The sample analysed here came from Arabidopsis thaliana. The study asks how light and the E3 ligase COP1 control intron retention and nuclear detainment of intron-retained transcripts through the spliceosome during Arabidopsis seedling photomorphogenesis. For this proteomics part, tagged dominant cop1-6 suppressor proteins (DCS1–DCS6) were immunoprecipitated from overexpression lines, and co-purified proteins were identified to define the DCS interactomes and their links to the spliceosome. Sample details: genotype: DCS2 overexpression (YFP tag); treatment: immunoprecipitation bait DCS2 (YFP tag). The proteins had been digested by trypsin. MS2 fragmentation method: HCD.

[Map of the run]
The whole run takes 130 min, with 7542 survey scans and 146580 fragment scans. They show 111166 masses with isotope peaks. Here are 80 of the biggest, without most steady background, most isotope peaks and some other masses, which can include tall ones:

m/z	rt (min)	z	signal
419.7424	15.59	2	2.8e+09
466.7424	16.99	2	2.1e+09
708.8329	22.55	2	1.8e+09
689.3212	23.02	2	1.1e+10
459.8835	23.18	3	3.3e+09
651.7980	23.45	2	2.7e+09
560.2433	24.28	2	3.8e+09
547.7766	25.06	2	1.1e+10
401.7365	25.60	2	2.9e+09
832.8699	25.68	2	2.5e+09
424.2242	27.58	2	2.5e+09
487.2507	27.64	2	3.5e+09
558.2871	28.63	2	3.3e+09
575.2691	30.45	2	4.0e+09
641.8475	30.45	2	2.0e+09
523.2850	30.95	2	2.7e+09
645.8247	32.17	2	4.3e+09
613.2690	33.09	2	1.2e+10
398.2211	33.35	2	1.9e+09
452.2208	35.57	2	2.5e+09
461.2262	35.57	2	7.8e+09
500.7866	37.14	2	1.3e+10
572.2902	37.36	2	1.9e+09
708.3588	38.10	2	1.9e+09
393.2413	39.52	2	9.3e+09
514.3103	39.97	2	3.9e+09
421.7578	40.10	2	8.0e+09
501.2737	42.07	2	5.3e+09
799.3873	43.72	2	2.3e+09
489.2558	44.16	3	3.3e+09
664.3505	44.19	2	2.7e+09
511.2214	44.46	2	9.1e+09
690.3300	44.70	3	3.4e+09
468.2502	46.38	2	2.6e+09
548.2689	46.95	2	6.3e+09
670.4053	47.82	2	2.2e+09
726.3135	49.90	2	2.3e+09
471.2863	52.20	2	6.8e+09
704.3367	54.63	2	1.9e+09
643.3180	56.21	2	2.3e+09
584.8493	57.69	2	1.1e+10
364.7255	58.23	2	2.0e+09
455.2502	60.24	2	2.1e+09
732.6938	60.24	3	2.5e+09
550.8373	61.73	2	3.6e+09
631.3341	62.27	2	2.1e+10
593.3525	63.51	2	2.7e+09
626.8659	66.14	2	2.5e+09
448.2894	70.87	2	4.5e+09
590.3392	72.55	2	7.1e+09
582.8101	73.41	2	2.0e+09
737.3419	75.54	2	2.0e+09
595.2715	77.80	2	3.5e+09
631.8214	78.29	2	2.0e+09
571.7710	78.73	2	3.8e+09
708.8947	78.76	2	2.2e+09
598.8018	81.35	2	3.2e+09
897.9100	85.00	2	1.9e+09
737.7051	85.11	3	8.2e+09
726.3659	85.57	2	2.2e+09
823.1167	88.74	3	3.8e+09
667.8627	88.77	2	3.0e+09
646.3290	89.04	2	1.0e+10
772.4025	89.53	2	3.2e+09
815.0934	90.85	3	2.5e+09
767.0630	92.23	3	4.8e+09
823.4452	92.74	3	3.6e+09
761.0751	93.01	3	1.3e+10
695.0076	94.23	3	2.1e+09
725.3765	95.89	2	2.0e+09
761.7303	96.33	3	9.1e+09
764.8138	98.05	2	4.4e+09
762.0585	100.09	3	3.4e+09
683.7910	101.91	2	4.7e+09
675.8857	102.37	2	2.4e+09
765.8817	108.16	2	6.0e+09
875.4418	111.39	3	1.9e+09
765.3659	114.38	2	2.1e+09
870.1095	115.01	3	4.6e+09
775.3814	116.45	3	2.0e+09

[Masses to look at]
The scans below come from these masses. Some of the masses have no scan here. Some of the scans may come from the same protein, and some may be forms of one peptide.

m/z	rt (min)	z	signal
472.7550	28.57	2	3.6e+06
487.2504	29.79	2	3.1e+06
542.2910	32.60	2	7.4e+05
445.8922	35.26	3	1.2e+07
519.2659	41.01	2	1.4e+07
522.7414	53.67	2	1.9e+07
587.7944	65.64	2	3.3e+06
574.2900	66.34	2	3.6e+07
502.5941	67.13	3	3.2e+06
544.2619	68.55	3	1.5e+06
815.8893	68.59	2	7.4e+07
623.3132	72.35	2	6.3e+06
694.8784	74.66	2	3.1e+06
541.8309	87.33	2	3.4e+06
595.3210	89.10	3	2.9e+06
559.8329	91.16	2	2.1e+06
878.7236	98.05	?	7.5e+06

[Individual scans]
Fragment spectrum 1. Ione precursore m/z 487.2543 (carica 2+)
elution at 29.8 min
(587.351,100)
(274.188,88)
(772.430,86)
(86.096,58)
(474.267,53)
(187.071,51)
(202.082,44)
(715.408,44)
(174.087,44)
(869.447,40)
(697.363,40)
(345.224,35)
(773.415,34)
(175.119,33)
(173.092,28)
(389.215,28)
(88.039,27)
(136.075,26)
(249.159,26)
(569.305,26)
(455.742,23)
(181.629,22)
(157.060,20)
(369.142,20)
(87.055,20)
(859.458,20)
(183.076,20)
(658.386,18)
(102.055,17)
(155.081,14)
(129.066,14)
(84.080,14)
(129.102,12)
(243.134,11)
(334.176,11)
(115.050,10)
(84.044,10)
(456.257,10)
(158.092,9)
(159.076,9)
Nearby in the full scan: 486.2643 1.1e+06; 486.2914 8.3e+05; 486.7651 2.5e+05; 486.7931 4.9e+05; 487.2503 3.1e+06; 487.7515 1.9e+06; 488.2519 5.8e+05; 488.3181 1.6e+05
Shortlist:
#1 NSGGAIEGLR	99%
Source protein: Probable galactinol--sucrose galactosyltransferase 6 (RFS6, Q8RX87)
What each peak is:
84.044 Imm-E-H2O
86.096 Imm-L/I
87.055 a1
102.055 Imm-E
115.050 internal GG
129.066 internal GA
158.092 y1-NH3
159.076 internal EG-CO
174.087 a2
175.119 y1
187.071 internal EG
202.082 b2
243.134 internal IE
345.224 y3
456.257 y4-H2O
474.267 y4
587.351 y5
658.386 y6
715.408 y7
772.430 y8
859.458 y9

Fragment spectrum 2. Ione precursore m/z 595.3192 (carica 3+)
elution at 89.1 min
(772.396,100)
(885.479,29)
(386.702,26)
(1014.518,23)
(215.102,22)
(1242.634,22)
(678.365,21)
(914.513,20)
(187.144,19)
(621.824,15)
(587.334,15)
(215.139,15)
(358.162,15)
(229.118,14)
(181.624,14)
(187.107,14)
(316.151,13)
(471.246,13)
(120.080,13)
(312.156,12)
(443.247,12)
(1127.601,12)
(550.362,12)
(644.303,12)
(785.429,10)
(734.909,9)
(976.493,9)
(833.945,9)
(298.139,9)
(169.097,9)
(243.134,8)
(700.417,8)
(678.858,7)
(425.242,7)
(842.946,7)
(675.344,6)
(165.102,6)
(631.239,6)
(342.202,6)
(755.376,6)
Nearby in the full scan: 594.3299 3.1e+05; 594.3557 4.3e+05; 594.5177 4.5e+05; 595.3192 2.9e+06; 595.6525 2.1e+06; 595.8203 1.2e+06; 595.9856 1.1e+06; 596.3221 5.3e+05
Shortlist:
#1 VDTLLDLELPEENRK	99%
Source protein: Cytochrome P450 89A2 (CYP89A2, Q42602)
What each peak is:
187.107 a2
187.144 internal TL-CO
215.102 b2
215.139 internal TL
229.118 internal LD
243.134 internal LE
298.139 b3-H2O
316.151 b3
342.202 internal LLD
358.162 internal DLE
386.702 y6++
443.247 y7++
471.246 internal LDLE
621.824 y10++
675.344 y5
678.365 y11++
734.909 y12++
755.376 y6-NH3
772.396 y6
785.429 y13++
833.945 y14-H2O++
842.946 y14++
885.479 y7
1014.518 y8
1127.601 y9
1242.634 y10

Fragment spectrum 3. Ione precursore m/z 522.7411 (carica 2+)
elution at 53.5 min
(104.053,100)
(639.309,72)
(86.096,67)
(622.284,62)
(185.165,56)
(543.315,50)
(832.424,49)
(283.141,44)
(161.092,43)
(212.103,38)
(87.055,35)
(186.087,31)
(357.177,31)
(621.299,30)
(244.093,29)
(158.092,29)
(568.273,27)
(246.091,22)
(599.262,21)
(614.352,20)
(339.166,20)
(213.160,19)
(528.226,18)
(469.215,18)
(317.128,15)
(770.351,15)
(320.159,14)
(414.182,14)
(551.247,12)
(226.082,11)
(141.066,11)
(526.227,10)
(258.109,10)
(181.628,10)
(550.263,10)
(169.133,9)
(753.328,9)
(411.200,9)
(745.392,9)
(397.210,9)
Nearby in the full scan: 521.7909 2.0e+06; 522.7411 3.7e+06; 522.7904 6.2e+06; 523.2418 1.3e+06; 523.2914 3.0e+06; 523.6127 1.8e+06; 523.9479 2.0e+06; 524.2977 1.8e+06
Shortlist:
#1 QDLPNAMNAA	99%
Source protein: ADP-ribosylation factor 1 (ARF1, P36397) (or a close relative)
What each peak is:
86.096 Imm-L/I
87.055 Imm-N
104.053 Imm-M
158.092 internal NA-CO
161.092 y2
186.087 internal NA
212.103 internal PN
226.082 b2-H2O
244.093 b2
246.091 internal MN
258.109 y3-NH3
283.141 internal PNA
317.128 internal NAM
339.166 b3-H2O
357.177 b3
414.182 internal PNAM
528.226 internal PNAMN
550.263 b5-H2O
551.247 b5-NH3
568.273 b5
599.262 internal PNAMNA
621.299 b6-H2O
622.284 b6-NH3
639.309 b6
753.328 b7-NH3
770.351 b7

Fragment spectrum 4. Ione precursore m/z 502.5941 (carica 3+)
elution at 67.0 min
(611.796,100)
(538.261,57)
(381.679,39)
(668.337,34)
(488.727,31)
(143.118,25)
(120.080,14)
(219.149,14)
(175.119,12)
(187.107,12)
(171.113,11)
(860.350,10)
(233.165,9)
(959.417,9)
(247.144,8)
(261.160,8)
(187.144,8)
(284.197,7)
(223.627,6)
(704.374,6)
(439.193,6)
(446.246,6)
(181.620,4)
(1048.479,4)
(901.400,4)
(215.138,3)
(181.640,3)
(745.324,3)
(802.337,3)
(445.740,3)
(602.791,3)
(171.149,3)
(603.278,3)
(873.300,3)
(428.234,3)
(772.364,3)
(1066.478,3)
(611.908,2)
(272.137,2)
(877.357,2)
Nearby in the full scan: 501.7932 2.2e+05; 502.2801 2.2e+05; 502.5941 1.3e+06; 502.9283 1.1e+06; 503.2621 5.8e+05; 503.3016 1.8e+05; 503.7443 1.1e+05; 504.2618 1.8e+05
Shortlist:
#1 GLIFVVDSNDRDR	99%
Source protein: ADP-ribosylation factor 1 (ARF1, P36397) (or a close relative)
What each peak is:
120.080 Imm-F
143.118 a2
171.113 b2
175.119 y1
219.149 internal FV-CO
223.627 y3++
233.165 internal IF-CO
247.144 internal FV
261.160 internal IF
272.137 y2-H2O
284.197 b3
381.679 y6++
428.234 y3-H2O
439.193 y7++
446.246 y3
488.727 y8++
538.261 y9++
602.791 y10-H2O++
603.278 y10-NH3++
611.796 y10++
668.337 y11++
745.324 y6-NH3
860.350 y7-NH3
959.417 y8-NH3

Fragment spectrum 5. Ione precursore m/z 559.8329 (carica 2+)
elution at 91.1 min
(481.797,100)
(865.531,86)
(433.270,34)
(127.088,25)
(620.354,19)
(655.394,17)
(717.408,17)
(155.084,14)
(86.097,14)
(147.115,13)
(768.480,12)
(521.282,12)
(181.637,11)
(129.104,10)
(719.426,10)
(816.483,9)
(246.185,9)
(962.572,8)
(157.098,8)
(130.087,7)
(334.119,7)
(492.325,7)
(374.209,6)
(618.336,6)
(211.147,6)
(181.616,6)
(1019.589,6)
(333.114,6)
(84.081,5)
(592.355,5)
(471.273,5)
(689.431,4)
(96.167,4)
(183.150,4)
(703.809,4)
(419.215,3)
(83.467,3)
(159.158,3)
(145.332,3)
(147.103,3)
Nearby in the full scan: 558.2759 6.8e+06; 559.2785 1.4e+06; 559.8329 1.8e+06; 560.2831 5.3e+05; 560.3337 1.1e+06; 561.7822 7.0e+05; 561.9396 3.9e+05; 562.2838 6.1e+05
Shortlist:
#1 VGPPLYFVVK	99%
Source protein: Patched family protein (ATNPC1-2, F4JTN1)
What each peak is:
84.081 Imm-K-NH3
86.097 Imm-L/I
127.088 internal GP-CO
129.104 a2
130.087 y1-NH3
147.115 y1
155.084 internal GP
157.098 b2
183.150 internal PL-CO
211.147 internal PL
246.185 y2
433.270 y7++
481.797 y8++
492.325 y4
521.282 internal PLYF
618.336 internal PPLYF
620.354 internal PLYFV
655.394 y5
717.408 internal PPLYFV
719.426 internal PLYFVV
768.480 y6
865.531 y7
962.572 y8

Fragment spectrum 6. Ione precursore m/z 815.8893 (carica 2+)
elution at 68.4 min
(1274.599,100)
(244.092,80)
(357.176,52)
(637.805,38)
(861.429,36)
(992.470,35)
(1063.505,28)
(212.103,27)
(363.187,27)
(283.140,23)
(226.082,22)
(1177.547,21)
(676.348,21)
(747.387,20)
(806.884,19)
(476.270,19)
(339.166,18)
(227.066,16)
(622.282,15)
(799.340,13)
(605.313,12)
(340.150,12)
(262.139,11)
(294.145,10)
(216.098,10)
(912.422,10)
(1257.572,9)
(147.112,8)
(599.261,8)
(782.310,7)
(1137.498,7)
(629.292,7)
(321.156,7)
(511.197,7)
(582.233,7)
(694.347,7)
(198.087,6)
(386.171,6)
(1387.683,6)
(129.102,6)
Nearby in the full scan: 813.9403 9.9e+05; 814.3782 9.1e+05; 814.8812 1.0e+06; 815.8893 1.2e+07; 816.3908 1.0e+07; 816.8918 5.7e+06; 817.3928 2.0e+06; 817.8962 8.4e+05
Against scan 3, this peptide measures about 586.30 Da heavier. The peaks in common include that scan's b2 and b3. Shifted by that mass: that scan's y2 to 747.387 (y7 here).
Shortlist:
#1 QDLPNAMNAAEITDK	99%
Source protein: ADP-ribosylation factor 1 (ARF1, P36397) (or a close relative)
What each peak is:
129.102 y1-H2O
147.112 y1
212.103 internal PN
216.098 a2
226.082 b2-H2O
227.066 b2-NH3
244.092 b2
262.139 y2
283.140 internal PNA
339.166 b3-H2O
340.150 b3-NH3
357.176 b3
363.187 y3
476.270 y4
599.261 internal PNAMNA
605.313 y5
622.282 b6-NH3
629.292 y12-NH3++
637.805 y12++
676.348 y6
694.347 y13++
747.387 y7
806.884 prec-H2O++
861.429 y8
992.470 y9
1063.505 y10
1137.498 b11-H2O
1177.547 y11
1257.572 y12-NH3
1274.599 y12
1387.683 y13

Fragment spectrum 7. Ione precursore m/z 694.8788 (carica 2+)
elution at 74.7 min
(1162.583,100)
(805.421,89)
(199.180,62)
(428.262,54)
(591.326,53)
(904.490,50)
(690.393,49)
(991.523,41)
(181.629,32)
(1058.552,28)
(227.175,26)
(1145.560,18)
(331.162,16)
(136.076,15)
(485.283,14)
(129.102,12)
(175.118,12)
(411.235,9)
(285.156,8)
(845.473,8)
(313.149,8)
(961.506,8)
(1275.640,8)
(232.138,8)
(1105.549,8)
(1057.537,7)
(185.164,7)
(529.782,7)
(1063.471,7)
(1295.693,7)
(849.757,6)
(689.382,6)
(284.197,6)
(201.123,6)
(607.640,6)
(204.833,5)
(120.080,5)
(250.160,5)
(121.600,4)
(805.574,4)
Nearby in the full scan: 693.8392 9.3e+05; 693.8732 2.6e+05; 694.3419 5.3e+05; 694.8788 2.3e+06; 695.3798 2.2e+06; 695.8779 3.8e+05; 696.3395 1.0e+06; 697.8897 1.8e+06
Shortlist:
#1 LLGNSVDVYPVGR	99%
Source protein: Oxysterol-binding protein-related protein 3C (ORP3C, Q93Y40)
What each peak is:
136.076 Imm-Y
175.118 y1
199.180 a2
227.175 b2
232.138 y2
284.197 b3
285.156 internal LGN
411.235 y4-NH3
428.262 y4
591.326 y5
690.393 y6
805.421 y7
904.490 y8
961.506 b9
991.523 y9
1058.552 b10
1145.560 y11-NH3
1162.583 y11

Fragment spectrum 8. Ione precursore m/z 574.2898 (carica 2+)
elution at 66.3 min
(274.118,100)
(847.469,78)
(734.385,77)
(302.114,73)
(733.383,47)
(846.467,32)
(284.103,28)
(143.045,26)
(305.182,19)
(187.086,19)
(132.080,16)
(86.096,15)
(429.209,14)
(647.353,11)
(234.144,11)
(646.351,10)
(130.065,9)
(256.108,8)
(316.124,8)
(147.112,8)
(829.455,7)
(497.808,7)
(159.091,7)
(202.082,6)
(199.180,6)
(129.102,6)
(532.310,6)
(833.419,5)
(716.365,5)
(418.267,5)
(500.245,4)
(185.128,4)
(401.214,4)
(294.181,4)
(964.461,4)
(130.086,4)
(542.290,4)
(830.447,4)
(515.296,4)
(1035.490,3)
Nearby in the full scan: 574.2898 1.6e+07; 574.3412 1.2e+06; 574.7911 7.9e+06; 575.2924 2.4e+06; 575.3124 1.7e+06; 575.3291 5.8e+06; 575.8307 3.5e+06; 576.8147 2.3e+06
Shortlist:
#1 DWLSNNIASK	99%
Source protein: ADP-ribosylation factor 1 (ARF1, P36397)
What each peak is:
86.096 Imm-L/I
129.102 y1-H2O
130.086 y1-NH3
147.112 y1
159.091 Imm-W
185.128 internal IA
202.082 internal SN
234.144 y2
274.118 a2
284.103 b2-H2O
302.114 b2
305.182 y3
316.124 internal SNN
418.267 y4
429.209 internal LSNN
532.310 y5
646.351 y6
733.383 y7
846.467 y8

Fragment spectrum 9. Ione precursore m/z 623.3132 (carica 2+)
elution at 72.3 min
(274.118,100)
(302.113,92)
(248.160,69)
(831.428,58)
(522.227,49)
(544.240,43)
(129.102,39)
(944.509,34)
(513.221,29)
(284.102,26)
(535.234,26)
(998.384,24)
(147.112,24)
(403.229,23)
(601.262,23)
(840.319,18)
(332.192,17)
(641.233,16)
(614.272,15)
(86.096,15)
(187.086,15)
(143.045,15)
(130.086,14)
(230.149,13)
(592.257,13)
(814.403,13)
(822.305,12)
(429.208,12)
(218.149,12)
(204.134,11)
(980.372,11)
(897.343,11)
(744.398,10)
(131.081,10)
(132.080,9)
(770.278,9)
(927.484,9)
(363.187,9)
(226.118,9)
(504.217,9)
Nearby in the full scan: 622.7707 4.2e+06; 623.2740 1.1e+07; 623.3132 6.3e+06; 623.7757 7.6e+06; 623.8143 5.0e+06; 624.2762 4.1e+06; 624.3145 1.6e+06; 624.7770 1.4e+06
Shortlist:
#1 DWLSNNIANKA	99%
Source protein: a variant or close relative of ADP-ribosylation factor 1 (ARF1, P36397)
What each peak is:
86.096 Imm-L/I
218.149 y2
274.118 a2
284.102 b2-H2O
302.113 b2
332.192 y3
403.229 y4
429.208 internal LSNN
744.398 y7
814.403 y8-NH3
831.428 y8
927.484 y9-NH3
944.509 y9

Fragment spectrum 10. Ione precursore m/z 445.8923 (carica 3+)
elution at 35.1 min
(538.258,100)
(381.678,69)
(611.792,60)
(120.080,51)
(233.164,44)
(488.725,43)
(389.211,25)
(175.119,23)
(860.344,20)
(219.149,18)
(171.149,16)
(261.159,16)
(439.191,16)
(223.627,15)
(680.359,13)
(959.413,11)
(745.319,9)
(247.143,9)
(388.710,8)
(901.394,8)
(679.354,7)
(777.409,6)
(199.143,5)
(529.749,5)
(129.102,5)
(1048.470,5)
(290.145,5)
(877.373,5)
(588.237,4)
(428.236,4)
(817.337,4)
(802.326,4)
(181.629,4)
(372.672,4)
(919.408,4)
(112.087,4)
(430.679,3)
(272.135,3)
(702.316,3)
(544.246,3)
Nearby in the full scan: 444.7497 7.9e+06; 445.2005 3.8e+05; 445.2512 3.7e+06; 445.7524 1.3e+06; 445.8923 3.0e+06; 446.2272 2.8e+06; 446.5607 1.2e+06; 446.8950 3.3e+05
Compared with scan 4, this peptide measures about 170.11 Da lighter. Recurring here: that scan's y1, y3++, y6++, y7++, y8++, y9++ and y10++.
Shortlist:
#1 IFVVDSNDRDR	99%
Source protein: ADP-ribosylation factor 1 (ARF1, P36397) (or a close relative)
What each peak is:
112.087 Imm-R-NH3
120.080 Imm-F
171.149 internal VV-CO
175.119 y1
199.143 internal VV
219.149 internal FV-CO
223.627 y3++
233.164 a2
247.143 internal FV
261.159 b2
272.135 y2-H2O
290.145 y2
372.672 y6-H2O++
381.678 y6++
428.236 y3-H2O
430.679 y7-NH3++
439.191 y7++
488.725 y8++
529.749 y9-NH3++
538.258 y9++
544.246 y4-NH3
611.792 y10++
745.319 y6-NH3
860.344 y7-NH3
877.373 y7
959.413 y8-NH3

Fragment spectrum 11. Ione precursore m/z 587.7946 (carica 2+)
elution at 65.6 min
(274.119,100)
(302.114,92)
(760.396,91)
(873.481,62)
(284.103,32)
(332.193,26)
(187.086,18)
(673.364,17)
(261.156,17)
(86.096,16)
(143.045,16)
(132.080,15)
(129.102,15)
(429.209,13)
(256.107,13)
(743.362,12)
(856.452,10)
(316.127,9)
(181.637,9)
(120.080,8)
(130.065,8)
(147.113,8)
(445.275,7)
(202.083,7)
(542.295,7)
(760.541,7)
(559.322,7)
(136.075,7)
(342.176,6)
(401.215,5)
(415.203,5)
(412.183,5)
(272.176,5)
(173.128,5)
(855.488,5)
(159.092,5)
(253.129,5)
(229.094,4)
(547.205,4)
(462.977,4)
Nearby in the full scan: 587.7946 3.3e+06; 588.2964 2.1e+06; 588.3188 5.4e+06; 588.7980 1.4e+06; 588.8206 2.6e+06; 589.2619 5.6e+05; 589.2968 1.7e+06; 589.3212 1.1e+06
Relative to scan 9, the neutral mass is about 71.04 Da lighter. The peaks in common include that scan's b2. Shifted by that mass: that scan's y2 to 147.113 (y1 here), y3 to 261.156 (y2 here), y4 to 332.193 (y3 here), y7 to 673.364 (y6 here), y8 to 760.396 (y7 here).
Shortlist:
#1 DWLSNNIANK	99%
Source protein: a variant or close relative of ADP-ribosylation factor 1 (ARF1, P36397)
What each peak is:
86.096 Imm-L/I
129.102 y1-H2O
147.113 y1
159.092 Imm-W
202.083 internal SN
229.094 internal NN
261.156 y2
274.119 a2
284.103 b2-H2O
302.114 b2
316.127 internal SNN
332.193 y3
342.176 internal NNI
415.203 b3
429.209 internal LSNN
445.275 y4
542.295 y5-NH3
559.322 y5
673.364 y6
743.362 y7-NH3
760.396 y7
856.452 y8-NH3
873.481 y8

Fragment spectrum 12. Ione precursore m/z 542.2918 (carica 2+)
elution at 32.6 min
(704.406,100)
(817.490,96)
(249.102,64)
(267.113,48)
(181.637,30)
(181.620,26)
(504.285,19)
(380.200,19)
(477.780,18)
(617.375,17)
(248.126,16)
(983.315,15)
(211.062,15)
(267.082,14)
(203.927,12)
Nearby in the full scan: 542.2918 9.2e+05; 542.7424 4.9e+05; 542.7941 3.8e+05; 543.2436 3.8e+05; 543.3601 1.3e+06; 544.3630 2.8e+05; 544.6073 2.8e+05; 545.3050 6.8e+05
Shortlist:
#1 EHLSLVTER	98%
Source protein: Protein CROWDED NUCLEI 3 (CRWN3, Q9CA42)
What each peak is:
249.102 b2-H2O
267.113 b2
380.200 b3
477.780 y8++
504.285 y4
617.375 y5
704.406 y6
817.490 y7

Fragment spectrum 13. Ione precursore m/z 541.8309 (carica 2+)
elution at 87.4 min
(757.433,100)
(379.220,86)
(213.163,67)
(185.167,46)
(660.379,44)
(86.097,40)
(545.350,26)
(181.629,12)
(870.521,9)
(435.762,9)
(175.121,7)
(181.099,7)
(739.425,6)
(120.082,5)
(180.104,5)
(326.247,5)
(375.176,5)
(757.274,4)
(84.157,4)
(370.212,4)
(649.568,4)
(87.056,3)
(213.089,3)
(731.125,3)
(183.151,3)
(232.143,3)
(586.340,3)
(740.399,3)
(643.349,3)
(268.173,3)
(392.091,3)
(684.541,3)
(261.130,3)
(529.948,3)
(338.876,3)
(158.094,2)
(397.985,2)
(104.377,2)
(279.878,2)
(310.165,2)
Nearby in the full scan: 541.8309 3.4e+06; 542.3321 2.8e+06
Shortlist:
#1 LVLPDGSILR	99%
Source protein: Probable galactinol--sucrose galactosyltransferase 6 (RFS6, Q8RX87)
What each peak is:
86.097 Imm-L/I
158.094 y1-NH3
175.121 y1
185.167 a2
213.089 internal PD
213.163 b2
326.247 b3
370.212 y7-H2O++
379.220 y7++
435.762 y8++
545.350 y5
643.349 y6-NH3
660.379 y6
739.425 y7-H2O
740.399 y7-NH3
757.433 y7
870.521 y8

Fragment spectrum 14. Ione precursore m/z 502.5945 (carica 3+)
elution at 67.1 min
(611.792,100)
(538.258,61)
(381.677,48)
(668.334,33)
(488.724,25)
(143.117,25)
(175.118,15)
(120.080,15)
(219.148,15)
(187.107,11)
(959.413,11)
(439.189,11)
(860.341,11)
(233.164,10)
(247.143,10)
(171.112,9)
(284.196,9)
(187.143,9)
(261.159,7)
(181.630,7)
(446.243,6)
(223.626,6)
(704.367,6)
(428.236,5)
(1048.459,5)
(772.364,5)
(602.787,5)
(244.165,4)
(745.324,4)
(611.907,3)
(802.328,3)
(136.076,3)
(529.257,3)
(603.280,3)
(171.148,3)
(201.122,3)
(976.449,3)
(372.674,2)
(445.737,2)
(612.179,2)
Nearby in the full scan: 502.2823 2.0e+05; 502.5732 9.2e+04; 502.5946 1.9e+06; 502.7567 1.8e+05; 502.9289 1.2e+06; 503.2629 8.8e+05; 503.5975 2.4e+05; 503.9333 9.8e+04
Same precursor as scan 4 and at about the same time. The peaks in common include that scan's y3, y3++, y6++, y7++, y8++, y9++, y10++ and y11++.
Shortlist:
#1 GLIFVVDSNDRDR	99%
Source protein: ADP-ribosylation factor 1 (ARF1, P36397) (or a close relative)
What each peak is:
120.080 Imm-F
143.117 a2
171.112 b2
175.118 y1
219.148 internal FV-CO
223.626 y3++
233.164 internal IF-CO
247.143 internal FV
261.159 internal IF
284.196 b3
372.674 y6-H2O++
381.677 y6++
428.236 y3-H2O
439.189 y7++
446.243 y3
488.724 y8++
529.257 y9-H2O++
538.258 y9++
602.787 y10-H2O++
603.280 y10-NH3++
611.792 y10++
668.334 y11++
745.324 y6-NH3
860.341 y7-NH3
959.413 y8-NH3
976.449 y8

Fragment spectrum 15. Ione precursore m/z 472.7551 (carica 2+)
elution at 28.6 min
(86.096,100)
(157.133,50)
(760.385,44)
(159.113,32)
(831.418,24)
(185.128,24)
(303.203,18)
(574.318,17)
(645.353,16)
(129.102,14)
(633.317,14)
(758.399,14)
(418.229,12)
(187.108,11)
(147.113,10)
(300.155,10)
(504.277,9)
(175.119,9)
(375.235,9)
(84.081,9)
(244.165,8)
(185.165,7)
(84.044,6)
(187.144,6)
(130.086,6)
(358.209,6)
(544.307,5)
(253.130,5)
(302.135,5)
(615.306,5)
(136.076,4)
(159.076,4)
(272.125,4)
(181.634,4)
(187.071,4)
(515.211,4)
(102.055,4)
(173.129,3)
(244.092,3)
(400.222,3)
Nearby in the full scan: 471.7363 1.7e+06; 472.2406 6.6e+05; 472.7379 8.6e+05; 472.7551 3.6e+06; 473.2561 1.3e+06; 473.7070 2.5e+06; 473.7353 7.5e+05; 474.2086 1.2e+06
Shortlist:
#1 LADAGVDGVK	99%
Source protein: Probable galactinol--sucrose galactosyltransferase 6 (RFS6, Q8RX87)
What each peak is:
84.081 Imm-K-NH3
86.096 Imm-L/I
129.102 y1-H2O
130.086 y1-NH3
147.113 y1
157.133 a2
159.076 internal AD-CO
185.128 b2
187.071 internal AD
244.092 internal DAG
272.125 internal GVD
300.155 b3
303.203 y3
400.222 y4-H2O
418.229 y4
574.318 y6
645.353 y7
760.385 y8
831.418 y9

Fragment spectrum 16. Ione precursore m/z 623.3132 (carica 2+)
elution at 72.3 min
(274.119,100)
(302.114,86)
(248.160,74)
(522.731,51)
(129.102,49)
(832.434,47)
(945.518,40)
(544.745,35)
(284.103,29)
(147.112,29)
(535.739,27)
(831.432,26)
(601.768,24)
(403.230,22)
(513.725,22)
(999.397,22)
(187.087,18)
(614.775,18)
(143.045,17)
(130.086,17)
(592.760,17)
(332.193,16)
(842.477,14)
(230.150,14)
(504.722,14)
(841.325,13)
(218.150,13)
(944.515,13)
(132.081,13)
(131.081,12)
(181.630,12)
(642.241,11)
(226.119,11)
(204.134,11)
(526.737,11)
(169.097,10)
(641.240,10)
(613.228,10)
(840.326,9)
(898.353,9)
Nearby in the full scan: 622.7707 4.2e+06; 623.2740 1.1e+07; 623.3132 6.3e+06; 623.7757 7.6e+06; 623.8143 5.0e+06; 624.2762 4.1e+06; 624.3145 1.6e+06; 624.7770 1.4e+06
The same precursor as scan 9 and at about the same time. Recurring here: scan 9's b2, y2, y3, y4, y8 and y9.
Shortlist:
#1 DWLSNNIANKA	99%
Source protein: a variant or close relative of ADP-ribosylation factor 1 (ARF1, P36397)
What each peak is:
218.150 y2
274.119 a2
284.103 b2-H2O
302.114 b2
332.193 y3
403.230 y4
831.432 y8
944.515 y9

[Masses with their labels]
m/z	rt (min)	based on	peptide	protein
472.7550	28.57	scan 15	LADAGVDGVK	RFS6
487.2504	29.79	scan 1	NSGGAIEGLR	RFS6
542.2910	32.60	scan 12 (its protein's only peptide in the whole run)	EHLSLVTER	CRWN3 (rests on one peptide)
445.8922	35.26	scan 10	IFVVDSNDRDR	ARF1 (or a close relative)
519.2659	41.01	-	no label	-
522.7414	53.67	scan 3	QDLPNAMNAA	ARF1 (or a close relative)
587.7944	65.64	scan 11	DWLSNNIANK	a variant or close relative of ARF1
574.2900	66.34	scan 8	DWLSNNIASK	ARF1
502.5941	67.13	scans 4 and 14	GLIFVVDSNDRDR	ARF1 (or a close relative)
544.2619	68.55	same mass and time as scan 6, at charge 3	QDLPNAMNAAEITDK	ARF1 (or a close relative)
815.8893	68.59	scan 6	QDLPNAMNAAEITDK	ARF1 (or a close relative)
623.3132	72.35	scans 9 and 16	DWLSNNIANKA	a variant or close relative of ARF1
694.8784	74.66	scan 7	LLGNSVDVYPVGR	ORP3C
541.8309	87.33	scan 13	LVLPDGSILR	RFS6
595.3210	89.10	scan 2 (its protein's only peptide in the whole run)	VDTLLDLELPEENRK	CYP89A2 (rests on one peptide)
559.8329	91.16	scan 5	VGPPLYFVVK	ATNPC1-2
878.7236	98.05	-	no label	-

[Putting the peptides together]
- Scans 1, 13 and 15: 3 peptides of Probable galactinol--sucrose galactosyltransferase 6 (RFS6, Q8RX87). These scans cover residues 372-381, 519-528 and 672-681 of its 749 residues.
- Scans 3, 4, 6, 8, 9, 10, 11, 14 and 16: 7 peptides of ADP-ribosylation factor 1 (ARF1, P36397) or of its close relatives.